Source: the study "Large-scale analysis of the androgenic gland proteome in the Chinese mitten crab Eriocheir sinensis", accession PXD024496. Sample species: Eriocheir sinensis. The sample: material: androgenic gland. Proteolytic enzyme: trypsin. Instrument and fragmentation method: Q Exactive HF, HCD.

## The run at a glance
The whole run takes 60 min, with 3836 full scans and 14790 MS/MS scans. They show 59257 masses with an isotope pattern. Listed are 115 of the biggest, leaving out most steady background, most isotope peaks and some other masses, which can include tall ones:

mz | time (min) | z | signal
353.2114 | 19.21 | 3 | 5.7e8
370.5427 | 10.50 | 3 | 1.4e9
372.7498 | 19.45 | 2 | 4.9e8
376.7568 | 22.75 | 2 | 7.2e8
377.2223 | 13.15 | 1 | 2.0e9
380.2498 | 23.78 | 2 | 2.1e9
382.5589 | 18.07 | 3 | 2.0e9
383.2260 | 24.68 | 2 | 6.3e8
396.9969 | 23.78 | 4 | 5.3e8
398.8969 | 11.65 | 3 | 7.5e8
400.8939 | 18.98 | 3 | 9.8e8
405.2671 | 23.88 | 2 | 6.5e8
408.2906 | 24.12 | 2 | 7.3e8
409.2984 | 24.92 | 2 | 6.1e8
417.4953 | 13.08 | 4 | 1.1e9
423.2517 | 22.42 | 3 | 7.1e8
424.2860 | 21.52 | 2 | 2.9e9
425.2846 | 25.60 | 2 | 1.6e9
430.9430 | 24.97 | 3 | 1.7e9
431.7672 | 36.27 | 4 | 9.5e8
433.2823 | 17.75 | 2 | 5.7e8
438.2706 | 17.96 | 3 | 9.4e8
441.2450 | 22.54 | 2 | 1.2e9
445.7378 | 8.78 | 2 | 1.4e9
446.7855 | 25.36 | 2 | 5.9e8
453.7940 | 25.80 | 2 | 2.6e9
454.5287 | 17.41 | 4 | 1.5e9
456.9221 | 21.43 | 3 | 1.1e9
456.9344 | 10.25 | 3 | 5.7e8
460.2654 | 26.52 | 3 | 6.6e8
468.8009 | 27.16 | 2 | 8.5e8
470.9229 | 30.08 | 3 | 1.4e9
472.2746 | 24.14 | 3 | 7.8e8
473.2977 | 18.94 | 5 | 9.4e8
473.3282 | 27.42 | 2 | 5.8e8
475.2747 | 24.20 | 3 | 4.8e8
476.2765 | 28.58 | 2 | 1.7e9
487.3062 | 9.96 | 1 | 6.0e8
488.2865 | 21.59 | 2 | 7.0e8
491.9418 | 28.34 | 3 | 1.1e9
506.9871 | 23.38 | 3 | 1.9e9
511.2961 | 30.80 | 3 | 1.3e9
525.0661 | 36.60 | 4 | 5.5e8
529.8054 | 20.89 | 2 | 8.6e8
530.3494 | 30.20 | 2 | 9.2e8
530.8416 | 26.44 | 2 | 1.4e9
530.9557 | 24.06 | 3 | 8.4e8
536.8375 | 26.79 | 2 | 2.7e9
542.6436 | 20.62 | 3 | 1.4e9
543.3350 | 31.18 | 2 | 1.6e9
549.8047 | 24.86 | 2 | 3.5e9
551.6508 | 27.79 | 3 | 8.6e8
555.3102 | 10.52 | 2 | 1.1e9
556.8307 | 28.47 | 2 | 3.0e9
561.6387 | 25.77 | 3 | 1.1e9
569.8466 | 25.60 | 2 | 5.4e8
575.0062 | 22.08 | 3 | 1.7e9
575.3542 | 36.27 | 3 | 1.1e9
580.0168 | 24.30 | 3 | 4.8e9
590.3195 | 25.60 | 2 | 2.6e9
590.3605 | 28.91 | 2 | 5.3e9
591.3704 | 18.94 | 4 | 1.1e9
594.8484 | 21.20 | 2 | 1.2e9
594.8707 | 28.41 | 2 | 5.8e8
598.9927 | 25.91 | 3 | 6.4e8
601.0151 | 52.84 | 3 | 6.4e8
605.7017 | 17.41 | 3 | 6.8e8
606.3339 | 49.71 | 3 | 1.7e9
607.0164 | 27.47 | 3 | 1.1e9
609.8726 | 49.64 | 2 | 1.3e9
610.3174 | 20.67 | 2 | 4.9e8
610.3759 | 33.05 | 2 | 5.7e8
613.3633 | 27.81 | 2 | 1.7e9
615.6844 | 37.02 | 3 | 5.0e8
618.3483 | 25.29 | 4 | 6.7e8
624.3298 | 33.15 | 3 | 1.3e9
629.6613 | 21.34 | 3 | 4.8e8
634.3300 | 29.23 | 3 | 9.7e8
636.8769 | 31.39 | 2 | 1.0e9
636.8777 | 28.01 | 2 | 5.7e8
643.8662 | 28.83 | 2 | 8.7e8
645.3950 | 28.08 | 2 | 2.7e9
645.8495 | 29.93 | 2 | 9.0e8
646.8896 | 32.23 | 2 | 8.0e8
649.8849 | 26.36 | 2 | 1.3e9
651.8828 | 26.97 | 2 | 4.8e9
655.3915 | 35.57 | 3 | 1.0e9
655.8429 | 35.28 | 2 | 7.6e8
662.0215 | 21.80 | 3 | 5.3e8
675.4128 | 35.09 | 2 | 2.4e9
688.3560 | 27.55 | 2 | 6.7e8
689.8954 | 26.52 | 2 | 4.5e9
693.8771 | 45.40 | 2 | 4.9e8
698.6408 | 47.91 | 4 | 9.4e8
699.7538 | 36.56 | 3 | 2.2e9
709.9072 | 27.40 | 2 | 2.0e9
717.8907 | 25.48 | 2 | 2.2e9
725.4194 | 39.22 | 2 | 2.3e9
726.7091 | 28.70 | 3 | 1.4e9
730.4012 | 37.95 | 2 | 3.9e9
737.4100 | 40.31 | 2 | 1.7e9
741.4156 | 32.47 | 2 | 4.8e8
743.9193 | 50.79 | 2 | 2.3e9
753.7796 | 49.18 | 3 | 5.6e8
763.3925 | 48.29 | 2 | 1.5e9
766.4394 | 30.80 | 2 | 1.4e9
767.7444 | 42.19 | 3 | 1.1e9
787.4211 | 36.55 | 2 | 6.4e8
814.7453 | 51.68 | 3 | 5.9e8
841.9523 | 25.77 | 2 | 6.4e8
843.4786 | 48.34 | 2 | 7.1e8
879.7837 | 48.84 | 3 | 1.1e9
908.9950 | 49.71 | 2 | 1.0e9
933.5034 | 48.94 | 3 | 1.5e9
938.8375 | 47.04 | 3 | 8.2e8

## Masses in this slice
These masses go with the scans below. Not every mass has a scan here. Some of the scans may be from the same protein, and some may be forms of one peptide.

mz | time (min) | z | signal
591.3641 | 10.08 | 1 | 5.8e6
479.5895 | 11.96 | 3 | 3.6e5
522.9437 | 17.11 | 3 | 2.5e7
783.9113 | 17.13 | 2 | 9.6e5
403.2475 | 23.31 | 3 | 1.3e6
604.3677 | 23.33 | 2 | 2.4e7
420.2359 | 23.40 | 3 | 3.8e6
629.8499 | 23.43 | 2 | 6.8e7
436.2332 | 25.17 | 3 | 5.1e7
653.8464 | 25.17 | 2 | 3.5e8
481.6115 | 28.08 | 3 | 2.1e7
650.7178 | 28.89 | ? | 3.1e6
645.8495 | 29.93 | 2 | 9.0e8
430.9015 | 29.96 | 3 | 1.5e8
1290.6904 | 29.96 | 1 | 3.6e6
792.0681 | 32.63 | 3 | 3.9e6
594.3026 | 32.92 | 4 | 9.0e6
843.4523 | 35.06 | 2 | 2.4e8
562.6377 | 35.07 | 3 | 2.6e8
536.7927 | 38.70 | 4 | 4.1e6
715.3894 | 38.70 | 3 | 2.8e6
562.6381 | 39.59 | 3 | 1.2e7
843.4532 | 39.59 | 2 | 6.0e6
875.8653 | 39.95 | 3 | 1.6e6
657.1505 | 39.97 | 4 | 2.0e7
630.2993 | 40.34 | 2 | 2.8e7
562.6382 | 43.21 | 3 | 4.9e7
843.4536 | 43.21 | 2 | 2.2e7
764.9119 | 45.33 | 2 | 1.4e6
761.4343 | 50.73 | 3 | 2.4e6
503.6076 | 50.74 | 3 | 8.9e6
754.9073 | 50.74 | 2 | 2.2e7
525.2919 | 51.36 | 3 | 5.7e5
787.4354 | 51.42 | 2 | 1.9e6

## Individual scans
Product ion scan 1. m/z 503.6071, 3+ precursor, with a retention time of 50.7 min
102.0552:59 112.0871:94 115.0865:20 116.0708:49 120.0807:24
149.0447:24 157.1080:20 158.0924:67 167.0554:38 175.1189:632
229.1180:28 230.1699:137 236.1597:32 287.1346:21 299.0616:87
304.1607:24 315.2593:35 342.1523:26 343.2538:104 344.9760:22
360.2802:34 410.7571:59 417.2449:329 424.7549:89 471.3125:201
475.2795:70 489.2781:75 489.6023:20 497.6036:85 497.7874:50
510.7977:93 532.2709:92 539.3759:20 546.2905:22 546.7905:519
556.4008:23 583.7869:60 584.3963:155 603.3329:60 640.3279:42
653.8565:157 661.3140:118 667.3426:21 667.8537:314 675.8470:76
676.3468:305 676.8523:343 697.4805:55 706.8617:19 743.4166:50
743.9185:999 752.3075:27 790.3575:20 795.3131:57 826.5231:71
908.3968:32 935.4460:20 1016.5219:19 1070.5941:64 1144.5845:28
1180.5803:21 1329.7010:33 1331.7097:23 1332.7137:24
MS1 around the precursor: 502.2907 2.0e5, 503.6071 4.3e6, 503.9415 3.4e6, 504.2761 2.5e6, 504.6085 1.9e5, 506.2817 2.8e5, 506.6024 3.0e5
Proposed peptides:
- (+229.16)-IQLLEEDLER with a sodium ion in place of a proton (+21.982 Da) (unlocalised) 90%
Protein: Tropomyosin (A4URH3, Eriocheir sinensis)
Peak labels: 175.1189 y1, 417.2449 y3, 471.3125 b2, 584.3963 b3, 230.1699 intact tag, 661.3140 y5, 343.2538 b1, 112.0871 Imm-R-NH3, 532.2709 y4, 497.6036 precursor-H2O 3+, 158.0924 y1-NH3, 583.7869 y9 2+, 102.0552 Imm-E, 795.3131 y6-NH3, 697.4805 b4, 315.2593 a1, 908.3968 y7-NH3, 304.1607 y2, 556.4008 a3, 287.1346 y2-NH3, 157.1080 y1-H2O

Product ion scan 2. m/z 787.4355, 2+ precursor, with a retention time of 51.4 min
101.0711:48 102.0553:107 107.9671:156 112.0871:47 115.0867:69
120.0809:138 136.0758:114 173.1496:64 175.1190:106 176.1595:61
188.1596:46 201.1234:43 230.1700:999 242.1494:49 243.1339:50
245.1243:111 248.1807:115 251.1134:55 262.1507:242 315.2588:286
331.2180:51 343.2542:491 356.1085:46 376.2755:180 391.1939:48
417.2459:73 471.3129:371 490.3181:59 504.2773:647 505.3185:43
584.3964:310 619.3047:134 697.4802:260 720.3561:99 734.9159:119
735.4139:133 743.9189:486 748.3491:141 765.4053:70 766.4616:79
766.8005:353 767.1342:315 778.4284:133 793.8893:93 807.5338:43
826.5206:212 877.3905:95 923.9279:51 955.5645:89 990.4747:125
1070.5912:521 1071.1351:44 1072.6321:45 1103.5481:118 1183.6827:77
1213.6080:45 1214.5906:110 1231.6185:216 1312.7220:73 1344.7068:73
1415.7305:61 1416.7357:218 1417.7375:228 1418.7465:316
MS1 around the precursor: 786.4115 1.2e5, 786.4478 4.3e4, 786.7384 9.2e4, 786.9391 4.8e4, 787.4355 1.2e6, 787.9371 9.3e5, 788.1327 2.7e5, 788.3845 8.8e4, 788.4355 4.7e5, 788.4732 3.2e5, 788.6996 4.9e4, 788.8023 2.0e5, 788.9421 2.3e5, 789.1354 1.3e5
Compared with scan 1, this peptide measures about 65.06 Da heavier. The peaks in common include that scan's b1, b2, b3 and b4.
Proposed peptides:
- (+229.16)-IQLLEEDLERS 99%
Protein: Tropomyosin (A4URH3, Eriocheir sinensis)
Peak labels: 230.1700 intact tag, 504.2773 y4, 1070.5912 b7, 343.2542 b1, 471.3129 b2, 584.3964 b3, 315.2588 a1, 697.4802 b4, 262.1507 y2, 1231.6185 y10, 826.5206 b5, 748.3491 y6, 619.3047 y5, 735.4139 b10 2+ 13C, 778.4284 precursor-H2O 2+, 990.4747 y8, 734.9159 b10 2+, 1103.5481 y9, 245.1243 y2-NH3, 1214.5906 y10-NH3, 102.0553 Imm-E, 877.3905 y7, 955.5645 b6, 1183.6827 b8, 1312.7220 b9, 243.1339 int. LE, 242.1494 int. QL, 101.0711 Imm-Q, 391.1939 y3, 112.0871 Imm-R-NH3, 1213.6080 y10-H2O

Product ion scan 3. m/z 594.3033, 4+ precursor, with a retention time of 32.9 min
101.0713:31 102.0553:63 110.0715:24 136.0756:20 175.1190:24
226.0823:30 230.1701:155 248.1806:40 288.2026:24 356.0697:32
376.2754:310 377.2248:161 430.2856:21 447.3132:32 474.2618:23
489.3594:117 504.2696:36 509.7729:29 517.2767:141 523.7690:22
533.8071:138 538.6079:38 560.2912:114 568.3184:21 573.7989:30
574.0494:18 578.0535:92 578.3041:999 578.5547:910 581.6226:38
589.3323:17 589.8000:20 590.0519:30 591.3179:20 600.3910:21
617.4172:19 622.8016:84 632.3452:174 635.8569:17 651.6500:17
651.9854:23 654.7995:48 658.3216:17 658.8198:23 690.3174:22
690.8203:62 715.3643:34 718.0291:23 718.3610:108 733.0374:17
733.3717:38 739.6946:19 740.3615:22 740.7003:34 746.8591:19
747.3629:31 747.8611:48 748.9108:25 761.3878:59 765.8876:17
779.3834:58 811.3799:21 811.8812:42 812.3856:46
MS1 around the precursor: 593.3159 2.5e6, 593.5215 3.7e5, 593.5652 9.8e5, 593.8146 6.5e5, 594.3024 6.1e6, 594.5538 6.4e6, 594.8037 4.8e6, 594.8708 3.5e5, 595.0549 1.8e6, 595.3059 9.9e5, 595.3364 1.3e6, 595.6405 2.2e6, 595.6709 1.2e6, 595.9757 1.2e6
Proposed peptides: unidentified

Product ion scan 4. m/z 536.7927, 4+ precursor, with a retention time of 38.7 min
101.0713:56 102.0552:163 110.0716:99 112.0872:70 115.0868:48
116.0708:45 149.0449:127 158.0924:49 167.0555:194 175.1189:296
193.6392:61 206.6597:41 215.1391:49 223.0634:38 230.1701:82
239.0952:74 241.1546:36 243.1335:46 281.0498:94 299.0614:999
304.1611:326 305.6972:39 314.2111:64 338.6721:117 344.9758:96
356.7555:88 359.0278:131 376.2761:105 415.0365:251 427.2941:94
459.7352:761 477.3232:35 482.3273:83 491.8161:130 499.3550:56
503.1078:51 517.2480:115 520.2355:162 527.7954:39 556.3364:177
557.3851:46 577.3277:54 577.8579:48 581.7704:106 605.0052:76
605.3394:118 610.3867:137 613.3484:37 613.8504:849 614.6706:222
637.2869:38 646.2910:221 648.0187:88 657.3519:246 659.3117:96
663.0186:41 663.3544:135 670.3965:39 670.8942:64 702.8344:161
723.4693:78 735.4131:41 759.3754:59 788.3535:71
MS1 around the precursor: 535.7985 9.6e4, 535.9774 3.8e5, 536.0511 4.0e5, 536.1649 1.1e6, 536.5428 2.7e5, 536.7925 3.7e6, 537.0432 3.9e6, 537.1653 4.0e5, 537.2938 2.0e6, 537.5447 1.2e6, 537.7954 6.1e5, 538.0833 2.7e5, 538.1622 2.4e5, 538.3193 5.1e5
Proposed peptides:
- (+229.16)-RIQLLEEDLERSEER 99%
Protein: Tropomyosin (A4URH3, Eriocheir sinensis)
Peak labels: 613.8504 b8 2+, 459.7352 y7 2+, 304.1611 y2, 175.1189 y1, 657.3519 b14 3+, 646.2910 y10 2+, 556.3364 b7 2+, 102.0552 Imm-E, 520.2355 y4, 702.8344 y11 2+, 610.3867 b3-NH3, 491.8161 b6 2+, 605.3394 b8-NH3 2+, 338.6721 y5 2+, 517.2480 y8 2+, 581.7704 y9 2+, 659.3117 y5-NH3, 427.2941 b5 2+, 482.3273 b2-NH3, 230.1701 intact tag, 723.4693 b4-NH3, 788.3535 y6-NH3, 112.0872 Imm-R-NH3, 314.2111 b3 2+, 670.8942 b9 2+ 13C, 193.6392 b1 2+, 759.3754 y12 2+, 101.0713 Imm-Q, 499.3550 b2, 215.1391 int. LE-CO, 158.0924 y1-NH3, 243.1335 int. LE, 670.3965 b9 2+, 305.6972 b3-NH3 2+, 637.2869 y10-H2O 2+

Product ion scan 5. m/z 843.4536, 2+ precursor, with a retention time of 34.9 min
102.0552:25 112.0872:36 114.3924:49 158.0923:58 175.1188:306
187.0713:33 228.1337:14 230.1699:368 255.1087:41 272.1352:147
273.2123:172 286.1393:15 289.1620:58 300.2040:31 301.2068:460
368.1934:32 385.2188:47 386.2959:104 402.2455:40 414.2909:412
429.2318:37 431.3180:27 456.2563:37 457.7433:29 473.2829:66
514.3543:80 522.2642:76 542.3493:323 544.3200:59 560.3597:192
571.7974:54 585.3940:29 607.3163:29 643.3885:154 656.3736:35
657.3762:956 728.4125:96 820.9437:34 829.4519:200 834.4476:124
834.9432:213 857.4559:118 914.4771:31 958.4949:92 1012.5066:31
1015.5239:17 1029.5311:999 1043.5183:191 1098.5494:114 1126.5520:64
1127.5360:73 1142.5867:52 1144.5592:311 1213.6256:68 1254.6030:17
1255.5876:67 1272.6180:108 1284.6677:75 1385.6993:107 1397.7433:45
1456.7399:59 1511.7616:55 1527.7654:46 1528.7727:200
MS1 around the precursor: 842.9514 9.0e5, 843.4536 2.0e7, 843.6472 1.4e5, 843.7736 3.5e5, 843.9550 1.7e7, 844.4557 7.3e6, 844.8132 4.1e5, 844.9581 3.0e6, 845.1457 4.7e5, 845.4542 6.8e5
Proposed peptides:
- (+229.16)-ALQN(+0.98)AEGEVAALNR 99%
Protein: Tropomyosin (A4URH3, Eriocheir sinensis)
Peak labels: 1029.5311 y10, 657.3762 b4, 301.2068 b1, 414.2909 b2, 230.1699 intact tag, 542.3493 b3, 1144.5592 y11, 175.1188 y1, 834.9432 precursor-NH3 2+, 829.4519 y8, 1043.5183 b8, 273.2123 a1, 643.3885 y6, 272.1352 y2-NH3, 834.4476 precursor-H2O 2+, 857.4559 b6, 1272.6180 y12, 1385.6993 y13, 386.2959 a2, 728.4125 b5, 958.4949 y9, 514.3543 a3, 1284.6677 b11, 1127.5360 y11-NH3, 1213.6256 b10, 1255.5876 y12-NH3, 473.2829 y4, 1126.5520 y11-H2O, 544.3200 y5, 289.1620 y2, 158.0923 y1-NH3, 1142.5867 b9, 385.2188 y3-NH3, 1397.7433 b12, 402.2455 y3, 456.2563 y4-NH3, 112.0872 Imm-R-NH3, 187.0713 int. N(+0.98)A, 1012.5066 y10-NH3, 914.4771 b7, 102.0552 Imm-E, 1015.5239 a8, 1254.6030 y12-H2O, 286.1393 int. GEV, 228.1337 int. LN

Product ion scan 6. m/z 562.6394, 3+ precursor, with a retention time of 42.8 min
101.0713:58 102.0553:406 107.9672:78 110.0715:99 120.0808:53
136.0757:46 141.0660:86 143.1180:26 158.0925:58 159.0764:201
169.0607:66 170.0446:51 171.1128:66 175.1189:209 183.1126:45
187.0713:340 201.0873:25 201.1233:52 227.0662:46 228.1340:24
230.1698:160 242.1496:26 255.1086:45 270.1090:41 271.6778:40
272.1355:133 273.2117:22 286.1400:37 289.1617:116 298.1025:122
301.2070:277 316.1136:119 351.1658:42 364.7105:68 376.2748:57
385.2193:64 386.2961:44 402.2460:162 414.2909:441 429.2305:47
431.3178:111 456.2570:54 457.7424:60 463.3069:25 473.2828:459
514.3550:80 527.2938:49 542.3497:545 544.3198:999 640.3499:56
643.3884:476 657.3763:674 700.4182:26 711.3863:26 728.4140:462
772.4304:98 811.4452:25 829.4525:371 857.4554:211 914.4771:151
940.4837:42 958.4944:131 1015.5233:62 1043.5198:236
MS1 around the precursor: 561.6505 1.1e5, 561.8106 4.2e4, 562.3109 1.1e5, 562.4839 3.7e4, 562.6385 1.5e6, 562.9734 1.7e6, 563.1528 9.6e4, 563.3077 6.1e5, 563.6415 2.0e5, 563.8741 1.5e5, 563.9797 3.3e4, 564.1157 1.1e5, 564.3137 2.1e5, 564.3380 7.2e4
The same neutral mass as scan 5, in a different charge state, but 8 min later. Shared peaks include scan 5's y1, y2, y3, y4, y5, y6, y8 and y9.
Proposed peptides:
- (+229.16)-ALQN(+0.98)AEGEVAALNR 99%
Protein: Tropomyosin (A4URH3, Eriocheir sinensis)
Peak labels: 544.3198 y5, 657.3763 b4, 542.3497 b3, 643.3884 y6, 728.4140 b5, 473.2828 y4, 414.2909 b2, 102.0553 Imm-E, 829.4525 y8, 187.0713 int. N(+0.98)A, 301.2070 b1, 1043.5198 b8, 857.4554 b6, 175.1189 y1, 159.0764 int. N(+0.98)A-CO, 402.2460 y3, 230.1698 intact tag, 914.4771 b7, 272.1355 y2-NH3, 958.4944 y9, 298.1025 int. N(+0.98)AE-H2O, 316.1136 int. N(+0.98)AE, 289.1617 y2, 772.4304 y7, 514.3550 a3, 171.1128 int. VA, 385.2193 y3-NH3, 1015.5233 a8, 101.0713 Imm-Q, 158.0925 y1-NH3, 640.3499 b4-NH3, 456.2570 y4-NH3, 527.2938 y5-NH3, 386.2961 a2, 940.4837 y9-H2O, 286.1400 int. GEV, 711.3863 b5-NH3, 242.1496 int. LQ, 143.1180 int. VA-CO, 700.4182 a5, 811.4452 y8-H2O, 201.0873 int. AE, 228.1340 int. LN, 273.2117 a1

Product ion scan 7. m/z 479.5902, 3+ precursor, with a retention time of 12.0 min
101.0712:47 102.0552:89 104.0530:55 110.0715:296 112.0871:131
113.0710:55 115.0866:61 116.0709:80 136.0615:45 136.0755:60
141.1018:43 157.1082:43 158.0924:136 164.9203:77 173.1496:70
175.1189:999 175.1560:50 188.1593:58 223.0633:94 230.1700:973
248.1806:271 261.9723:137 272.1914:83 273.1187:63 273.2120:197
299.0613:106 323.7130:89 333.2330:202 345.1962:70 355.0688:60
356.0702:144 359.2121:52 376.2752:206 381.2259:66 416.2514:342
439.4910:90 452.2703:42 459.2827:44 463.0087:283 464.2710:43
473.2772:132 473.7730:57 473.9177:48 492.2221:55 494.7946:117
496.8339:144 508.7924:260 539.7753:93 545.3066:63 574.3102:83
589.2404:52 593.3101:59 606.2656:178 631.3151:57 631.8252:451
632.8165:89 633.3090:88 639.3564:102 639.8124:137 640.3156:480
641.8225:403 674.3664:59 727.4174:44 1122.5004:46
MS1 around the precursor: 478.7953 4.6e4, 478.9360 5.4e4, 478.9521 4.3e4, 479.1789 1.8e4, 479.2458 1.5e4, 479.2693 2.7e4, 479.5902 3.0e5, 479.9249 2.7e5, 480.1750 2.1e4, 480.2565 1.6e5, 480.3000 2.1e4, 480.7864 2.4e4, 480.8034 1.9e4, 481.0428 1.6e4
Proposed peptides:
- (+229.16)-EK(+229.16)DNAMDR 99%
Protein: Tropomyosin (A4URH3, Eriocheir sinensis)
Peak labels: 175.1189 y1, 230.1700 intact tag, 631.8252 b7 2+, 416.2514 b3 2+, 508.7924 b5 2+, 606.2656 y5, 158.0924 y1-NH3, 473.2772 b4 2+, 112.0871 Imm-R-NH3, 539.7753 y7 2+, 102.0552 Imm-E, 574.3102 b6 2+, 273.1187 y2-NH3, 492.2221 y4, 104.0530 Imm-M, 589.2404 y5-NH3, 359.2121 b1, 473.9177 precursor-NH3 3+, 157.1082 y1-H2O, 464.2710 b4-H2O 2+

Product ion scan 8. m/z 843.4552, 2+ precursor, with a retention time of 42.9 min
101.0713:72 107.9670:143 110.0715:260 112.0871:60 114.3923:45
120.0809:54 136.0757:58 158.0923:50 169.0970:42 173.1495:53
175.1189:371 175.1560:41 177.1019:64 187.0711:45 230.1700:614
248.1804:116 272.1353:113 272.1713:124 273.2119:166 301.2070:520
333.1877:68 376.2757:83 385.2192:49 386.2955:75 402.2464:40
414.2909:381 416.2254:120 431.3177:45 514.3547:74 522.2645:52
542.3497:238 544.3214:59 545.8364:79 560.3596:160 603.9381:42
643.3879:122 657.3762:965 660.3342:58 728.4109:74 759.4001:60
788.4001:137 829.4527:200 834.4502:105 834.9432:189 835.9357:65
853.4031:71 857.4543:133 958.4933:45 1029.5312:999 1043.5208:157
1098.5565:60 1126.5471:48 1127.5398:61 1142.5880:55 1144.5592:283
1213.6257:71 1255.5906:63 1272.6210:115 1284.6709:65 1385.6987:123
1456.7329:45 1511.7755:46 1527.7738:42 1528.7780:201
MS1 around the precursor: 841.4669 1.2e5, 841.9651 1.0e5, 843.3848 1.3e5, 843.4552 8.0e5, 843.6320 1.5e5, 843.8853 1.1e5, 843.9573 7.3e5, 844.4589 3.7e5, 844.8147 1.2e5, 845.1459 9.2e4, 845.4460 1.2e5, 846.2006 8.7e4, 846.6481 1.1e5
Same neutral mass as scan 6, in a different charge state and at about the same time. The peaks in common include that scan's b6, b8, y1, y3, y5, y6, y8 and y9.
Proposed peptides:
- (+229.16)-ALQN(+0.98)AEGEVAALNR 99%
Protein: Tropomyosin (A4URH3, Eriocheir sinensis)
Peak labels: 1029.5312 y10, 657.3762 b4, 230.1700 intact tag, 301.2070 b1, 414.2909 b2, 175.1189 y1, 1144.5592 y11, 542.3497 b3, 829.4527 y8, 834.9432 precursor-NH3 2+, 273.2119 a1, 1043.5208 b8, 857.4543 b6, 1385.6987 y13, 643.3879 y6, 1272.6210 y12, 272.1353 y2-NH3, 834.4502 precursor-H2O 2+, 386.2955 a2, 514.3547 a3, 728.4109 b5, 101.0713 Imm-Q, 1213.6257 b10, 1284.6709 b11, 1255.5906 y12-NH3, 1127.5398 y11-NH3, 112.0871 Imm-R-NH3, 544.3214 y5, 1142.5880 b9, 158.0923 y1-NH3, 385.2192 y3-NH3, 1126.5471 y11-H2O, 1511.7755 b13, 187.0711 int. N(+0.98)A, 958.4933 y9, 402.2464 y3

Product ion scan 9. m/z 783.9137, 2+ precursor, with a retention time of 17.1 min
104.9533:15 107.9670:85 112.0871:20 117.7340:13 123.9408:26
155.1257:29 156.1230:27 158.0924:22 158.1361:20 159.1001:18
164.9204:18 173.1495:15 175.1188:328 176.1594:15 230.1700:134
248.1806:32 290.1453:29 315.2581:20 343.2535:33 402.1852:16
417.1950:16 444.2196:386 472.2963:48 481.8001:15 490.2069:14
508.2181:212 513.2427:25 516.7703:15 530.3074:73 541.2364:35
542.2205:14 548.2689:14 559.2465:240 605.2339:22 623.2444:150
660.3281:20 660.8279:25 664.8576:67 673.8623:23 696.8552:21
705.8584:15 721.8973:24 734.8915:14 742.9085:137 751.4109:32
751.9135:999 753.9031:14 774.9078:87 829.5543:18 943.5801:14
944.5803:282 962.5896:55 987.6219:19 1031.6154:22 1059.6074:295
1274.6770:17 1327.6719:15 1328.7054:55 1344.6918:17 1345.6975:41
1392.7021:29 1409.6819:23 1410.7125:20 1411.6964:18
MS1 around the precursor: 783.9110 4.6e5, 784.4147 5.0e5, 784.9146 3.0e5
Proposed peptides:
- (+229.16)-LEK(+229.16)DN(+0.98)AM(+15.99)DR 99%
Protein: Tropomyosin (A4URH3, Eriocheir sinensis)
Peak labels: 751.9135 precursor-CH4SO 2+, 444.2196 y4-CH4SO, 175.1188 y1, 1059.6074 b5, 944.5803 b4, 559.2465 y5-CH4SO, 508.2181 y4, 623.2444 y5, 230.1700 intact tag, 774.9078 precursor-H2O 2+, 530.3074 b5 2+, 1328.7054 b8-CH4SO, 472.2963 b2, 343.2535 b1, 1392.7021 b8, 290.1453 y2, 1031.6154 a5, 158.0924 y1-NH3, 605.2339 y5-H2O, 696.8552 b8 2+, 315.2581 a1, 112.0871 Imm-R-NH3, 829.5543 b3, 548.2689 y7 2+, 490.2069 y4-H2O

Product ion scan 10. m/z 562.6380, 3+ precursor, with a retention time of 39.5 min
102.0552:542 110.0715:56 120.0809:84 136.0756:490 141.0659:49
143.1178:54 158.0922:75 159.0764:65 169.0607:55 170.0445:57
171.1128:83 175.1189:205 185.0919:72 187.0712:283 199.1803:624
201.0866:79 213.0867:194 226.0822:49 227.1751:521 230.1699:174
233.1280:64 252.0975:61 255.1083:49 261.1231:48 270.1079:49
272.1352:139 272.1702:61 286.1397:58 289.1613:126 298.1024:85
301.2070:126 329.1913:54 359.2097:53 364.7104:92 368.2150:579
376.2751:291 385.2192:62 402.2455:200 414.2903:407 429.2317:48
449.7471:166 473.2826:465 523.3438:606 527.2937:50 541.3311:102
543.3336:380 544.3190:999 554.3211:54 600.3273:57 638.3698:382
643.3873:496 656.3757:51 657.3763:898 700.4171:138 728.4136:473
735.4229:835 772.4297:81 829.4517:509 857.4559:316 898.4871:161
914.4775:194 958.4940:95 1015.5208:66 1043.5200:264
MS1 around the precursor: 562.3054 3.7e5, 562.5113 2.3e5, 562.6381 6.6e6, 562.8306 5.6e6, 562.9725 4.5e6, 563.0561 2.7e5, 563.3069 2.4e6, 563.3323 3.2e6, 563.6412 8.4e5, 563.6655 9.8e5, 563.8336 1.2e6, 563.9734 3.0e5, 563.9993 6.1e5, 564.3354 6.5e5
Same neutral mass as scan 5, at another charge, but 5 min later. A modification may sit on another residue here, which would move the fragments between the two sites. The peaks in common include scan 5's y1, y2, y3, y4, y5, y6, y8 and y9.
Proposed peptides:
- (+229.16)-ALQ(+0.98)NAEGEVAALNR 98%
Protein: Tropomyosin (A4URH3, Eriocheir sinensis)
Peak labels: 544.3190 y5, 657.3763 b4, 102.0552 Imm-E, 829.4517 y8, 643.3873 y6, 728.4136 b5, 473.2826 y4, 414.2903 b2, 543.3336 b3, 857.4559 b6, 187.0712 int. EG, 1043.5200 b8, 175.1189 y1, 402.2455 y3, 914.4775 b7, 230.1699 intact tag, 272.1352 y2-NH3, 700.4171 a5, 301.2070 b1, 289.1613 y2, 958.4940 y9, 171.1128 int. VA, 772.4297 y7, 201.0866 int. AE, 158.0922 y1-NH3, 1015.5208 a8, 159.0764 int. EG-CO, 385.2192 y3-NH3, 286.1397 int. GEV, 169.0607 int. EG-H2O, 143.1178 int. VA-CO, 527.2937 y5-NH3

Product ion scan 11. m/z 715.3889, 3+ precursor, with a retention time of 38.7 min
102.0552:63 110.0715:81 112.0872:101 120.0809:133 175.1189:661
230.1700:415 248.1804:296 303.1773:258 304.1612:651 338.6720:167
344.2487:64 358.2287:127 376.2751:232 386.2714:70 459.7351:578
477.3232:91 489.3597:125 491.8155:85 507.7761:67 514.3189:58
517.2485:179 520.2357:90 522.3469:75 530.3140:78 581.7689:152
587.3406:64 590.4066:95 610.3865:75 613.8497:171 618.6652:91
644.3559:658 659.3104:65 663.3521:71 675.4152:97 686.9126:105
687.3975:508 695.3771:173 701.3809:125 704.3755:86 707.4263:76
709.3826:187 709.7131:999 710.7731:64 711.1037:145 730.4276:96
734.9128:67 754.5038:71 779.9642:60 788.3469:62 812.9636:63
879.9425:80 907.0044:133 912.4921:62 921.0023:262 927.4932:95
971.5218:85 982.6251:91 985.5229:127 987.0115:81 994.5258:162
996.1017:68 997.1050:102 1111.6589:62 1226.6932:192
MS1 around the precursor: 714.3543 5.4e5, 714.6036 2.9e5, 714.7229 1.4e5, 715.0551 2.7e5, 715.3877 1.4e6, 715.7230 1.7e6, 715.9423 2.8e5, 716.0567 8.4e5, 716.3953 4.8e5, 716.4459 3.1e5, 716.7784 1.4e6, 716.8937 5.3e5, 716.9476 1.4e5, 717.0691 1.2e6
The same neutral mass as scan 4, in a different charge state and at about the same time. Recurring here: scan 4's b8 2+, y1, y2, y4, y5 2+, y7 2+, y8 2+ and y9 2+.
Proposed peptides:
- (+229.16)-RIQLLEEDLERSEER 99%
Protein: Tropomyosin (A4URH3, Eriocheir sinensis)
Peak labels: 709.7131 precursor-NH3 3+, 175.1189 y1, 304.1612 y2, 459.7351 y7 2+, 230.1700 intact tag, 921.0023 b13 2+, 1226.6932 b8, 709.3826 precursor-H2O 3+, 517.2485 y8 2+, 613.8497 b8 2+, 338.6720 y5 2+, 581.7689 y9 2+, 985.5229 b14 2+, 112.0872 Imm-R-NH3, 982.6251 b6, 520.2357 y4, 491.8155 b6 2+, 879.9425 y14 2+, 610.3865 b3-NH3, 386.2714 b1, 734.9128 b10 2+, 659.3104 y5-NH3, 102.0552 Imm-E, 812.9636 b11 2+, 912.4921 b13-NH3 2+, 788.3469 y6-NH3, 1111.6589 b7

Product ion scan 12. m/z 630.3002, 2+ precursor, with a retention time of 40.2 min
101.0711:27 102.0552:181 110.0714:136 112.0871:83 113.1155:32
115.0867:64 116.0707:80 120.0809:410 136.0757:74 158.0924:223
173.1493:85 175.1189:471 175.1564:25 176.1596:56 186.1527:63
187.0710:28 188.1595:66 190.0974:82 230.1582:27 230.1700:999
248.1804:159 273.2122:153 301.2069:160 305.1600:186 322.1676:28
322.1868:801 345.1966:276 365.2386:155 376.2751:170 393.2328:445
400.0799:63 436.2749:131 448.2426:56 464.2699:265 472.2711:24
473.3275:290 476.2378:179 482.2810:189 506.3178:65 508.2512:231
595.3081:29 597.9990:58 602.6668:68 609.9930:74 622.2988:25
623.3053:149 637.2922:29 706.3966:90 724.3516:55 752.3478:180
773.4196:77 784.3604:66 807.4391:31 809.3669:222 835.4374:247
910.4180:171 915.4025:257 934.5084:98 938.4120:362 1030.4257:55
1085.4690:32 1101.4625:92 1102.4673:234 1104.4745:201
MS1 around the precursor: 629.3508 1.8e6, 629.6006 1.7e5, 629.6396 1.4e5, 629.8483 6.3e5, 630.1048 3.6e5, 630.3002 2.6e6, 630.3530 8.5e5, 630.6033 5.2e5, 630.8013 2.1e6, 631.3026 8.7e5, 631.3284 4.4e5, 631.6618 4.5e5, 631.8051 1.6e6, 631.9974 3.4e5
Proposed peptides:
- (+229.16)-DMFEGEFR 99%
Protein: E1 ubiquitin-activating enzyme (M9NPG8, Eriocheir sinensis)
Peak labels: 230.1700 intact tag, 322.1868 y2, 175.1189 y1, 120.0809 Imm-F, 938.4120 b6, 345.1966 b1, 915.4025 y7, 508.2512 y4, 158.0924 y1-NH3, 809.3669 b5, 305.1600 y2-NH3, 102.0552 Imm-E, 752.3478 b4, 476.2378 b2, 910.4180 a6, 623.3053 b3, 112.0871 Imm-R-NH3, 784.3604 y6, 448.2426 a2, 724.3516 a4, 595.3081 a3, 637.2922 y5, 187.0710 int. EG

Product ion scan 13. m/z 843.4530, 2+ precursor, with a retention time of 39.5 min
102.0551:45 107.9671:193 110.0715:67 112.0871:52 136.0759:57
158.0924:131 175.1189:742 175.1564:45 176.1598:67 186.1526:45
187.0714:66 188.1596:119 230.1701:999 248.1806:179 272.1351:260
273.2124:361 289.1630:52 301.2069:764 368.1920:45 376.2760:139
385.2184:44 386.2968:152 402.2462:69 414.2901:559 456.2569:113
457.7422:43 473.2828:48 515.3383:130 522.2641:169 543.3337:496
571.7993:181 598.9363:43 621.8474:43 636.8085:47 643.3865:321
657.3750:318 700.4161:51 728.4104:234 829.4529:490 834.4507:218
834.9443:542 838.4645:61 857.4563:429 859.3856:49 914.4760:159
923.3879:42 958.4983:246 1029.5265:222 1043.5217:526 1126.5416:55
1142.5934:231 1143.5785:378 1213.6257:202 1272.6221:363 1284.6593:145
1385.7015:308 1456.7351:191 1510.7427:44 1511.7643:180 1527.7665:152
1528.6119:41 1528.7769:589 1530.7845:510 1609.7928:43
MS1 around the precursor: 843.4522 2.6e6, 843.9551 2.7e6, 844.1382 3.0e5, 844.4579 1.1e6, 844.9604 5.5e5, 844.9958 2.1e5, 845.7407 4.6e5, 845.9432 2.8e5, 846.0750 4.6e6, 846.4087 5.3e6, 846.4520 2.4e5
The same neutral mass as scan 10, in a different charge state and at about the same time. Shared peaks include that scan's b8, y1, y2, y3, y4, y6, y8 and y9.
Proposed peptides:
- (+229.16)-ALQ(+0.98)NAEGEVAALNR 99%
Protein: Tropomyosin (A4URH3, Eriocheir sinensis)
Peak labels: 230.1701 intact tag, 301.2069 b1, 175.1189 y1, 414.2901 b2, 834.9443 precursor-NH3 2+, 1043.5217 b8, 543.3337 b3, 829.4529 y8, 857.4563 b6, 1143.5785 y11, 1272.6221 y12, 273.2124 a1, 643.3865 y6, 657.3750 b4, 1385.7015 y13, 272.1351 y2-NH3, 958.4983 y9, 728.4104 b5, 1142.5934 b9, 1029.5265 y10, 834.4507 precursor-H2O 2+, 1213.6257 b10, 914.4760 b7, 386.2968 a2, 1284.6593 b11, 158.0924 y1-NH3, 515.3383 a3, 456.2569 y4-NH3, 402.2462 y3, 187.0714 int. EG, 1126.5416 y11-NH3, 289.1630 y2, 112.0871 Imm-R-NH3, 700.4161 a5, 473.2828 y4, 636.8085 y12 2+, 102.0551 Imm-E, 385.2184 y3-NH3

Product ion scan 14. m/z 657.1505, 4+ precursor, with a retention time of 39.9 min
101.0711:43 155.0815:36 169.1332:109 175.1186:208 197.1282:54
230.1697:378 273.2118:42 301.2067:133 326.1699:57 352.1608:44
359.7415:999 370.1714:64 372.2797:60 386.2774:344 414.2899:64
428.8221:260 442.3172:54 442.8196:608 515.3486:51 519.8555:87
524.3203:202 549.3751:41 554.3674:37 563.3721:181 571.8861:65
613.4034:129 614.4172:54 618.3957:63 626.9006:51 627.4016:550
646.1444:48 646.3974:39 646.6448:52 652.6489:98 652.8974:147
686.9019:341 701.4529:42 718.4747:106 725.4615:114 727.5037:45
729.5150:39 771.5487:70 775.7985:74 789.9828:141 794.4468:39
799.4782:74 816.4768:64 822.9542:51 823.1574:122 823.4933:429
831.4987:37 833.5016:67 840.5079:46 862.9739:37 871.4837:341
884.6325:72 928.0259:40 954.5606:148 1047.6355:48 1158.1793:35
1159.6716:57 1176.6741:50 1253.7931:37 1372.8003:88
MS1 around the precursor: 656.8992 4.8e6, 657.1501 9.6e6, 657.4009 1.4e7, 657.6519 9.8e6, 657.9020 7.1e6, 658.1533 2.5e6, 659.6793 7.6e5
Proposed peptides:
- (+229.16)-ALK(+229.16)LPGSQPVETLDSVK(+229.16)R 99%
Protein: E1 ubiquitin-activating enzyme (M9NPG8, Eriocheir sinensis)
Peak labels: 359.7415 y4 2+, 442.8196 b4 2+, 627.4016 b8 2+, 230.1697 intact tag, 386.2774 b3 2+, 686.9019 y10 2+, 871.4837 y14 2+, 175.1186 y1, 524.3203 y7 2+, 563.3721 b7 2+, 954.5606 b14 2+, 652.8974 precursor-NH3 4+, 789.9828 b11 2+, 301.2067 b1, 725.4615 b10 2+, 169.1332 int. PV-CO, 718.4747 y4, 652.6489 precursor-H2O 4+, 1372.8003 y10, 519.8555 b6 2+, 775.7985 y17 3+, 884.6325 b4, 771.5487 b3, 833.5016 y5, 816.4768 y5-NH3, 414.2899 b2, 370.1714 int. PGSQ, 618.3957 b8-H2O 2+, 326.1699 int. PVE, 197.1282 int. PV, 614.4172 y3-NH3, 822.9542 y13 2+, 515.3486 y2-NH3, 1176.6741 y8, 1047.6355 y7, 840.5079 b12 2+, 101.0711 Imm-Q, 273.2118 a1, 701.4529 y4-NH3, 928.0259 y15 2+, 794.4468 y12 2+, 1253.7931 b8, 862.9739 y14-NH3 2+, 831.4987 b12-H2O 2+, 554.3674 b7-H2O 2+, 155.0815 int. PG

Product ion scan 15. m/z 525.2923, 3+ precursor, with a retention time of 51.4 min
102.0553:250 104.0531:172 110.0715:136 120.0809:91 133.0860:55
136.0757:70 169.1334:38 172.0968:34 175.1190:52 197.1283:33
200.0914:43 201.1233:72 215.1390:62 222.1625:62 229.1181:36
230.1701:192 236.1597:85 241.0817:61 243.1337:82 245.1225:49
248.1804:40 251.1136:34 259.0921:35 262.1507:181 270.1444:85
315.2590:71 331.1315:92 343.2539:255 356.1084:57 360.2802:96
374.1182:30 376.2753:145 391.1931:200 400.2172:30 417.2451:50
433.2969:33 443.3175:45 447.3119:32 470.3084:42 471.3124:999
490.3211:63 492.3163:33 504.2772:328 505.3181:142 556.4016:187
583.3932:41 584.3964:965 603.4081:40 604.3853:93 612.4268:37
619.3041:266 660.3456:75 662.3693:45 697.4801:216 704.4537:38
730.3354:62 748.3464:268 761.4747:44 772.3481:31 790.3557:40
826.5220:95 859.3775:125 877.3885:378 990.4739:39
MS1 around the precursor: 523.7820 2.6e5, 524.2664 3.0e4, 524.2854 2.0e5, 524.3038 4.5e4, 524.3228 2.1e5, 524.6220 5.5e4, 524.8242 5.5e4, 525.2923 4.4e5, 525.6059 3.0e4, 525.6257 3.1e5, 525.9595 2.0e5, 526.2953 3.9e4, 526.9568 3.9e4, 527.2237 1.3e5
Same neutral mass as scan 2, in a different charge state and at about the same time. The peaks in common include that scan's b5, y2, y3, y4, y5, y6, y7 and y8.
Proposed peptides:
- (+229.16)-IQLLEEDLERS 99%
Protein: Tropomyosin (A4URH3, Eriocheir sinensis)
Peak labels: 471.3124 b2, 584.3964 b3, 877.3885 y7, 504.2772 y4, 748.3464 y6, 619.3041 y5, 343.2539 b1, 102.0553 Imm-E, 697.4801 b4, 391.1931 y3, 230.1701 intact tag, 556.4016 a3, 262.1507 y2, 859.3775 y7-H2O, 826.5220 b5, 243.1337 int. LE, 201.1233 int. DL-CO, 315.2590 a1, 730.3354 y6-H2O, 215.1390 int. LE-CO, 241.0817 int. EE-H2O, 356.1084 int. EED-H2O, 245.1225 y2-NH3, 443.3175 a2, 990.4739 y8, 229.1181 int. DL, 259.0921 int. EE, 374.1182 int. EED

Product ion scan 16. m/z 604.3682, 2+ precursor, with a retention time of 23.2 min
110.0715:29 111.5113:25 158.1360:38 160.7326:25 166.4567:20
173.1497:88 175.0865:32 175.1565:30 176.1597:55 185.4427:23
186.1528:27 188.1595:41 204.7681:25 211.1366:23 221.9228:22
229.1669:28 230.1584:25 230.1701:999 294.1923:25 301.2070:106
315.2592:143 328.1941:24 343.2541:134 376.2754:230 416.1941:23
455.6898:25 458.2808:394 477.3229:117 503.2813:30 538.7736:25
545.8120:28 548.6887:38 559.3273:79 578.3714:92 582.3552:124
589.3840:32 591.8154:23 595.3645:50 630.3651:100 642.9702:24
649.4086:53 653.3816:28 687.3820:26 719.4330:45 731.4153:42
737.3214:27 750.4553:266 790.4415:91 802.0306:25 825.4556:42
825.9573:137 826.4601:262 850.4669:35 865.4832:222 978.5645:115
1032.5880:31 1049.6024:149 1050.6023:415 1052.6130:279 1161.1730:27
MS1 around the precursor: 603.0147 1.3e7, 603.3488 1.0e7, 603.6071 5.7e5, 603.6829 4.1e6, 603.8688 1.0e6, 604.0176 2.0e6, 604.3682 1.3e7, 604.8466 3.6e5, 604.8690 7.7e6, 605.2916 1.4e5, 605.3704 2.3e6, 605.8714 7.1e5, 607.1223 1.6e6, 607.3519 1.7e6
Proposed peptides:
- (+229.16)-LN(+0.98)TATTK(+229.16) 99%
Protein: Tropomyosin (A4URH3, Eriocheir sinensis)
Peak labels: 230.1701 intact tag, 458.2808 b2, 750.4553 y5, 376.2754 y1, 865.4832 y6, 315.2592 a1, 343.2541 b1, 477.3229 y2, 630.3651 b4, 578.3714 y3, 559.3273 b3, 649.4086 y4, 595.3645 precursor-H2O 2+, 731.4153 b5

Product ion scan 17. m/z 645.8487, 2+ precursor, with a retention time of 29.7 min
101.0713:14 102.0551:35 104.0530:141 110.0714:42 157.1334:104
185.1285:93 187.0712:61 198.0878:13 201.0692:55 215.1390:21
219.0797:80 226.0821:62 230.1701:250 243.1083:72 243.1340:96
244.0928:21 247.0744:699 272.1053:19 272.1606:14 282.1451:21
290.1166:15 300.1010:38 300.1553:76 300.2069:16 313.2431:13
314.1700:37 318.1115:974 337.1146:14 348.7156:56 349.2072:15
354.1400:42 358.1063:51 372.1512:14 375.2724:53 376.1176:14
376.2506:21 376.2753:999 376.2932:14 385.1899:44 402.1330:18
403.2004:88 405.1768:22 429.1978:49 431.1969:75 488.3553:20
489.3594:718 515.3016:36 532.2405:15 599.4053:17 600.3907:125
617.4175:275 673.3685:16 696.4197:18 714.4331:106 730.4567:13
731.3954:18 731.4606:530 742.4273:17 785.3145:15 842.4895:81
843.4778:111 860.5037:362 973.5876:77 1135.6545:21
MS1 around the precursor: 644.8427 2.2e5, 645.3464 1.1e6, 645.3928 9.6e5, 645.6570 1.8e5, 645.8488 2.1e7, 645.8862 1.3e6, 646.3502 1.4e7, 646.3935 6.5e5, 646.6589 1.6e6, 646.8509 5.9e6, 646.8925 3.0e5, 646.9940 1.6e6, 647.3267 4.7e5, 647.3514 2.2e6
Proposed peptides:
- MDALENQLK(+229.16) 99%
Protein: Tropomyosin (A4URH3, Eriocheir sinensis)
Peak labels: 376.2753 y1, 318.1115 b3, 489.3594 y2, 247.0744 b2, 731.4606 y4, 860.5037 y5, 617.4175 y3, 230.1701 intact tag, 104.0530 Imm-M, 600.3907 y3-NH3, 843.4778 y5-NH3, 714.4331 y4-NH3, 157.1334 int. AL-CO, 243.1340 int. LE, 185.1285 int. AL, 403.2004 a4, 842.4895 y5-H2O, 219.0797 a2, 973.5876 y6, 300.1553 int. DAL, 431.1969 b4, 243.1083 int. NQ, 226.0821 int. EN-H2O, 187.0712 int. DA, 429.1978 int. DALE, 354.1400 int. ENQ-H2O, 300.1010 b3-H2O, 314.1700 int. ALE, 102.0551 Imm-E, 215.1390 int. LE-CO, 244.0928 int. EN, 599.4053 y3-H2O, 785.3145 b7-NH3, 290.1166 a3, 372.1512 int. ENQ, 101.0713 Imm-Q

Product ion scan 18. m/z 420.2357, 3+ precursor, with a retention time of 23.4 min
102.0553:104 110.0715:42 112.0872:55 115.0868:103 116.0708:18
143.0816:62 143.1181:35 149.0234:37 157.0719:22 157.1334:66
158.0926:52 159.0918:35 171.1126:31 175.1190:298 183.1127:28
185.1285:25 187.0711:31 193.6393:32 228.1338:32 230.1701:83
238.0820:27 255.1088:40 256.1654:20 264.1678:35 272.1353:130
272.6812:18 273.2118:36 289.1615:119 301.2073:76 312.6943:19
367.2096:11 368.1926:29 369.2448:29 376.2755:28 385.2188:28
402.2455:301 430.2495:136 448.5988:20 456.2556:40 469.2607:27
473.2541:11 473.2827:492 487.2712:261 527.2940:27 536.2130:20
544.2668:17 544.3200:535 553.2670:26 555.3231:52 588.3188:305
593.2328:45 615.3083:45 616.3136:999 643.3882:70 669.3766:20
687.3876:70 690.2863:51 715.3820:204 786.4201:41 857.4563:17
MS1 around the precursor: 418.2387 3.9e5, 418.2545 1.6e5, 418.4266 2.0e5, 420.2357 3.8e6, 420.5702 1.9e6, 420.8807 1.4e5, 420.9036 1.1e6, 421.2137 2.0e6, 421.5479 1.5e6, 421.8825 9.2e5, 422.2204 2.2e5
Compared with scan 13, this peptide measures about 427.21 Da lighter. Recurring here: that scan's b1, y1, y2, y3, y4 and y6. Shifted by that mass: that scan's b6 to 430.2495 (b2 here), b7 to 487.2712 (b3 here), b8 to 616.3136 (b4 here), b9 to 715.3820 (b5 here), b10 to 786.4201 (b6 here).
Proposed peptides:
- (+229.16)-AEGEVAALNR 99%
Protein: Tropomyosin (A4URH3, Eriocheir sinensis)
Peak labels: 616.3136 b4, 544.3200 y5, 473.2827 y4, 588.3188 a4, 402.2455 y3, 175.1190 y1, 487.2712 b3, 715.3820 b5, 430.2495 b2, 272.1353 y2-NH3, 289.1615 y2, 102.0553 Imm-E, 115.0868 int. AA-CO, 230.1701 intact tag, 301.2073 b1, 687.3876 a5, 643.3882 y6, 157.1334 int. AL-CO, 143.0816 int. AA, 112.0872 Imm-R-NH3, 158.0926 y1-NH3, 786.4201 b6, 456.2556 y4-NH3, 273.2118 a1, 143.1181 int. VA-CO, 228.1338 int. LN, 187.0711 int. EG, 171.1126 int. VA, 385.2188 y3-NH3, 527.2940 y5-NH3, 469.2607 b3-H2O, 185.1285 int. AL, 256.1654 int. AAL, 857.4563 b7

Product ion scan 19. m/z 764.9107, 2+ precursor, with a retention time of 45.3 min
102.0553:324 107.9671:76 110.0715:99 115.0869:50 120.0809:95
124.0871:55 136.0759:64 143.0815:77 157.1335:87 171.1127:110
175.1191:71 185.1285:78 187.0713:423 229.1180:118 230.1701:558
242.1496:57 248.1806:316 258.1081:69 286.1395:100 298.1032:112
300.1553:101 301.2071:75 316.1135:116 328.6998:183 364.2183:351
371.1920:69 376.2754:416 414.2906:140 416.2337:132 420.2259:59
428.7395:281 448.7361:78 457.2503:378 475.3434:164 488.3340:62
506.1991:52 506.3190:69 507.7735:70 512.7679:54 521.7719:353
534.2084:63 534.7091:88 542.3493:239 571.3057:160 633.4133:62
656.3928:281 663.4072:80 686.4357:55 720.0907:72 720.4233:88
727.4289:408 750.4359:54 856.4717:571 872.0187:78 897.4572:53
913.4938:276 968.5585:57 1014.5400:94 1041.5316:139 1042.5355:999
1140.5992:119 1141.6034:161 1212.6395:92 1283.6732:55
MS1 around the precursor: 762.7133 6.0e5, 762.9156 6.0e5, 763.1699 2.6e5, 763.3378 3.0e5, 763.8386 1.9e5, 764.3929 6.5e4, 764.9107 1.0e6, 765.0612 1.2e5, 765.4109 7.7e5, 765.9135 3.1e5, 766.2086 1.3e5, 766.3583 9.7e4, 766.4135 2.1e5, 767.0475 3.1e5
Compared with scan 5, this peptide measures about 157.09 Da lighter. Shared peaks include scan 5's b1, b2 and b3.
Proposed peptides:
- (+229.16)-ALQNAEGEVAALN 99%
Protein: Tropomyosin (A4URH3, Eriocheir sinensis)
Peak labels: 1042.5355 b8, 856.4717 b6, 230.1701 intact tag, 727.4289 b5, 102.0553 Imm-E, 656.3928 b4, 913.4938 b7, 542.3493 b3, 1141.6034 b9, 414.2906 b2, 229.1180 y2-NH3, 316.1135 int. EGE, 298.1032 int. EGE-H2O, 300.1553 y3-NH3, 286.1395 int. GEV, 1014.5400 a8, 1212.6395 b10, 301.2071 b1, 371.1920 y4-NH3, 258.1081 int. AEG, 242.1496 int. VAA, 1283.6732 b11

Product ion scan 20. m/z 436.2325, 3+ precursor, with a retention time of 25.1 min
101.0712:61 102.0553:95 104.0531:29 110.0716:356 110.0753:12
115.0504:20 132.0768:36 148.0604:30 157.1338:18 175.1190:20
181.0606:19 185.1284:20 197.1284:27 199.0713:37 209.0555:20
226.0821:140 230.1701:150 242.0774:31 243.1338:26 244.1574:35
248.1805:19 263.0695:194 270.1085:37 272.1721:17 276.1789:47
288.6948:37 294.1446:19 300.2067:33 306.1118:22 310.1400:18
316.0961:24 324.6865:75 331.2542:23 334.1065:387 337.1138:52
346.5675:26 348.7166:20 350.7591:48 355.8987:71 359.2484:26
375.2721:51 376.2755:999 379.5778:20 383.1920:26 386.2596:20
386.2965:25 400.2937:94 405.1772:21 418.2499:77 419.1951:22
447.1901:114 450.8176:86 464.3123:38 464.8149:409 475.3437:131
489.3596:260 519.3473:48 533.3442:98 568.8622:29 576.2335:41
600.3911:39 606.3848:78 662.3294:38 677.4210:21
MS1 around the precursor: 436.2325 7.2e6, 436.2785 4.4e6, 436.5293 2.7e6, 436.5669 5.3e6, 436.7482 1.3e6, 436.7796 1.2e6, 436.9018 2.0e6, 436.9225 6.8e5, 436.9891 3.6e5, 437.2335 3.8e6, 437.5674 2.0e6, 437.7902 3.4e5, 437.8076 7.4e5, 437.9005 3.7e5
Against scan 17, this peptide measures about 15.99 Da heavier. Recurring here: that scan's y1 and y2. Shifted by that mass: that scan's b2 to 263.0695, b3 to 334.1065, b4 to 447.1901.
Proposed peptides:
- M(+15.99)DALENQLK(+229.16) 99%
Protein: Tropomyosin (A4URH3, Eriocheir sinensis)
Peak labels: 376.2755 y1, 334.1065 b3, 489.3596 y2, 263.0695 b2, 230.1701 intact tag, 447.1901 b4, 102.0553 Imm-E, 101.0712 Imm-Q, 576.2335 b5, 600.3911 y3-NH3, 270.1085 b3-CH4SO, 199.0713 b2-CH4SO, 104.0531 Imm-M, 359.2484 y1-NH3, 243.1338 int. LE, 383.1920 b4-CH4SO, 316.0961 b3-H2O, 306.1118 a3, 419.1951 a4, 185.1284 int. AL, 157.1338 int. AL-CO

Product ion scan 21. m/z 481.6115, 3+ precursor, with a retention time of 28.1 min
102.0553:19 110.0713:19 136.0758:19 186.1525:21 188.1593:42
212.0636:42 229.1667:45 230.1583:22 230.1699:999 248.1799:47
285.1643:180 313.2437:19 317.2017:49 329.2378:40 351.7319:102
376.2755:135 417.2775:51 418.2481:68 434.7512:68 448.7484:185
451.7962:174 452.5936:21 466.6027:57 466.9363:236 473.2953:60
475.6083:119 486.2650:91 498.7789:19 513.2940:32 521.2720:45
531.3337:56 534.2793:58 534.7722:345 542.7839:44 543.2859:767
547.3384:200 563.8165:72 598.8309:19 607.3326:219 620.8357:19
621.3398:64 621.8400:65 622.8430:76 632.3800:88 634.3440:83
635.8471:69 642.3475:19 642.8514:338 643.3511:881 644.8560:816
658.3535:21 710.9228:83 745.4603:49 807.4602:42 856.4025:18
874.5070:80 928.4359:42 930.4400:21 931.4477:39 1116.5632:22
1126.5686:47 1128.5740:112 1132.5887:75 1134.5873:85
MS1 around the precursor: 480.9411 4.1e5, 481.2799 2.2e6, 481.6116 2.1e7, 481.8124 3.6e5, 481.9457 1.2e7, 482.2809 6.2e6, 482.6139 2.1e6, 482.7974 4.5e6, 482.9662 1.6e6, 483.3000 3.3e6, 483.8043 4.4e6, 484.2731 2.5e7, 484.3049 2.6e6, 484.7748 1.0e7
Proposed peptides:
- (+229.16)-STITIEGNK(+229.16) + a sodium ion in place of a proton (+21.982 Da) (site open) 40%
Protein: Fatty acid binding protein (FABP, F1B289, Eriocheir sinensis), if the peptide is right
Peak labels: 230.1699 intact tag, 547.3384 y3, 376.2755 y1, 475.6083 precursor-H2O 3+, 632.3800 b4, 563.8165 y8 2+, 418.2481 b2, 473.2953 y2-NH3, 531.3337 b3, 745.4603 b5, 317.2017 b1, 513.2940 y7 2+

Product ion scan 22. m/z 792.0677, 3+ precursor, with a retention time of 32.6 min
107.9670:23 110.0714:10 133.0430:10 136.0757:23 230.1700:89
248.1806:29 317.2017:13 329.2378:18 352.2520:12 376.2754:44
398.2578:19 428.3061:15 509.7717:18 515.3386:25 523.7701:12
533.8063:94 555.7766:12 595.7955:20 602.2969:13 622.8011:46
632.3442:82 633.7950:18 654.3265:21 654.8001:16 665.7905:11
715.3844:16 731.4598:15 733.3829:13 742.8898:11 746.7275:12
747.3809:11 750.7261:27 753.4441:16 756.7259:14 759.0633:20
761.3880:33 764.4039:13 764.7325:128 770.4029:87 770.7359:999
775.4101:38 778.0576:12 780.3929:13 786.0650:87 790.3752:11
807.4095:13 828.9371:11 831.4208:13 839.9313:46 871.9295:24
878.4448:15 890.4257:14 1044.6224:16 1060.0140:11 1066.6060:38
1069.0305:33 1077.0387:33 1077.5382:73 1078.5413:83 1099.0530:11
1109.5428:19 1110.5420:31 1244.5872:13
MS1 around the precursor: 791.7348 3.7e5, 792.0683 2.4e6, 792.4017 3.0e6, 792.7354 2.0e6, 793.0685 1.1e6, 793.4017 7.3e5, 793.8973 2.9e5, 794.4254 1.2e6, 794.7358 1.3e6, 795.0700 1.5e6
Proposed peptides:
- (+229.16)-SLSDEERM(+15.99)DALENQLK(+229.16) and a sodium ion in place of a proton (+21.982 Da), position not fixed by the fragments 90%
Protein: Tropomyosin (A4URH3, Eriocheir sinensis)
Peak labels: 770.7359 precursor-CH4SO 3+, 533.8063 y7 2+, 230.1700 intact tag, 786.0650 precursor-H2O 3+, 632.3442 b4, 839.9313 y12-CH4SO 2+, 376.2754 y1, 1066.6060 y7, 775.4101 y11-CH4SO 2+, 761.3880 b5, 871.9295 y12 2+, 654.8001 b9 2+, 731.4598 y4, 890.4257 b6, 807.4095 y11 2+, 1244.5872 b9-CH4SO, 317.2017 b1, 523.7701 b7 2+, 742.8898 y10 2+

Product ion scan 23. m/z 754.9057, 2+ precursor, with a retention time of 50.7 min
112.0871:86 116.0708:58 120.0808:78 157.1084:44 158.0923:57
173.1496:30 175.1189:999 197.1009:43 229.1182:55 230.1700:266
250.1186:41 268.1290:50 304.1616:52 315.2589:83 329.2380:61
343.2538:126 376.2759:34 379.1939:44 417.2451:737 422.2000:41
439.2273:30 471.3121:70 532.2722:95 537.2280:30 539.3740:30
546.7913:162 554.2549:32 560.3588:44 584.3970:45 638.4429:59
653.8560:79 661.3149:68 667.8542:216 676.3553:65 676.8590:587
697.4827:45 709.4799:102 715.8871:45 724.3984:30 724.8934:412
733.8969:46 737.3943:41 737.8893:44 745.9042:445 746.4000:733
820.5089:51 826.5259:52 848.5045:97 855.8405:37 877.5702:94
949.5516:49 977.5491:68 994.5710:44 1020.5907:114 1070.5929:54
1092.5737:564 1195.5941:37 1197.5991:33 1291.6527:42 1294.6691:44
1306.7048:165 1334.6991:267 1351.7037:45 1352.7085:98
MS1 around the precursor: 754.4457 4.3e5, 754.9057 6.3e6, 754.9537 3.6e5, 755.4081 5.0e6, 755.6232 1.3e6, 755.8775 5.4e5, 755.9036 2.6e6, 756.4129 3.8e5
Same neutral mass as scan 1, at another charge and at about the same time. Recurring here: scan 1's b2, b3, b4, y1, y2, y3, y4 and y5.
Proposed peptides:
- (+229.16)-IQLLEEDLER + a sodium ion in place of a proton (+21.982 Da) (site open) 90%
Protein: Tropomyosin (A4URH3, Eriocheir sinensis)
Peak labels: 175.1189 y1, 417.2451 y3, 746.4000 precursor-NH3 2+, 1092.5737 b7, 745.9042 precursor-H2O 2+, 1334.6991 b9, 230.1700 intact tag, 1306.7048 a9, 343.2538 b1, 848.5045 b5, 532.2722 y4, 112.0871 Imm-R-NH3, 315.2589 a1, 471.3121 b2, 661.3149 y5, 977.5491 b6, 158.0923 y1-NH3, 229.1182 int. DL, 304.1616 y2, 820.5089 a5, 949.5516 a6, 584.3970 b3, 697.4827 b4, 157.1084 y1-H2O

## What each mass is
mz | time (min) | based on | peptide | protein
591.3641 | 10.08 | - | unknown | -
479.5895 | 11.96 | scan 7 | (+229.16)-EK(+229.16)DNAMDR | Tropomyosin (A4URH3)
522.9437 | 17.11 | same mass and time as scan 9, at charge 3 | (+229.16)-LEK(+229.16)DN(+0.98)AM(+15.99)DR | Tropomyosin (A4URH3)
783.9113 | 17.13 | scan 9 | (+229.16)-LEK(+229.16)DN(+0.98)AM(+15.99)DR | Tropomyosin (A4URH3)
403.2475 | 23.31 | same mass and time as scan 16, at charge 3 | (+229.16)-LN(+0.98)TATTK(+229.16) | Tropomyosin (A4URH3)
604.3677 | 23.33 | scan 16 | (+229.16)-LN(+0.98)TATTK(+229.16) | Tropomyosin (A4URH3)
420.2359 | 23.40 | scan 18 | (+229.16)-AEGEVAALNR | Tropomyosin (A4URH3)
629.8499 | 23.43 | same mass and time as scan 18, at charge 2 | (+229.16)-AEGEVAALNR | Tropomyosin (A4URH3)
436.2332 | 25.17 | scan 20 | M(+15.99)DALENQLK(+229.16) | Tropomyosin (A4URH3)
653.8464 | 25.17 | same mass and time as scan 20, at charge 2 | M(+15.99)DALENQLK(+229.16) | Tropomyosin (A4URH3)
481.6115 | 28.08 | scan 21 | (+229.16)-STITIEGNK(+229.16) plus a sodium ion in place of a proton (+21.982 Da), site not determined (only a guess) | FABP, if the peptide is right
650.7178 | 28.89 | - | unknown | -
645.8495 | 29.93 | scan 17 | MDALENQLK(+229.16) | Tropomyosin (A4URH3)
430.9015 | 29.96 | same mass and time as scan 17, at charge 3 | MDALENQLK(+229.16) | Tropomyosin (A4URH3)
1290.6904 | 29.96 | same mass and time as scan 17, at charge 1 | MDALENQLK(+229.16) | Tropomyosin (A4URH3)
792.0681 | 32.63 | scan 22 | (+229.16)-SLSDEERM(+15.99)DALENQLK(+229.16) with a sodium ion in place of a proton (+21.982 Da); the site is not settled | Tropomyosin (A4URH3)
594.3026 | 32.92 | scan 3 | unknown | -
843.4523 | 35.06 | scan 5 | (+229.16)-ALQN(+0.98)AEGEVAALNR | Tropomyosin (A4URH3)
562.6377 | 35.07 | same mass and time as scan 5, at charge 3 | (+229.16)-ALQN(+0.98)AEGEVAALNR | Tropomyosin (A4URH3)
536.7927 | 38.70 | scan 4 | (+229.16)-RIQLLEEDLERSEER | Tropomyosin (A4URH3)
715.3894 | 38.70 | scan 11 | (+229.16)-RIQLLEEDLERSEER | Tropomyosin (A4URH3)
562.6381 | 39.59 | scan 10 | (+229.16)-ALQ(+0.98)NAEGEVAALNR | Tropomyosin (A4URH3)
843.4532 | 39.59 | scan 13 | (+229.16)-ALQ(+0.98)NAEGEVAALNR | Tropomyosin (A4URH3)
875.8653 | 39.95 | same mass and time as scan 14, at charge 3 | (+229.16)-ALK(+229.16)LPGSQPVETLDSVK(+229.16)R | E1 ubiquitin-activating enzyme (M9NPG8)
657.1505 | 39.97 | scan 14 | (+229.16)-ALK(+229.16)LPGSQPVETLDSVK(+229.16)R | E1 ubiquitin-activating enzyme (M9NPG8)
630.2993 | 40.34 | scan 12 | (+229.16)-DMFEGEFR | E1 ubiquitin-activating enzyme (M9NPG8)
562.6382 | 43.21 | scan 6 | (+229.16)-ALQN(+0.98)AEGEVAALNR | Tropomyosin (A4URH3)
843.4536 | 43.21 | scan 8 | (+229.16)-ALQN(+0.98)AEGEVAALNR | Tropomyosin (A4URH3)
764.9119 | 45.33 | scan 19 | (+229.16)-ALQNAEGEVAALN | Tropomyosin (A4URH3)
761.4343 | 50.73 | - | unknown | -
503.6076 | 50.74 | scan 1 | (+229.16)-IQLLEEDLER plus a sodium ion in place of a proton (+21.982 Da), site not determined | Tropomyosin (A4URH3)
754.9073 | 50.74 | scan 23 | (+229.16)-IQLLEEDLER + a sodium ion in place of a proton (+21.982 Da) (site open) | Tropomyosin (A4URH3)
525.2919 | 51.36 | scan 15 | (+229.16)-IQLLEEDLERS | Tropomyosin (A4URH3)
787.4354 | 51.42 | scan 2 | (+229.16)-IQLLEEDLERS | Tropomyosin (A4URH3)

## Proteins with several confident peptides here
- Scans 1, 2, 4, 5, 6, 7, 8, 9, 10, 11, 13, 15, 16, 17, 18, 19, 20, 22 and 23: 11 peptides of Tropomyosin (A4URH3, Eriocheir sinensis). These scans cover residues 13-21, 77-112 and 134-149 of its 284 residues.
- Scans 12 and 14: 2 peptides of E1 ubiquitin-activating enzyme (M9NPG8, Eriocheir sinensis). These scans cover residues 634-641 and 660-677 of its 1037 residues.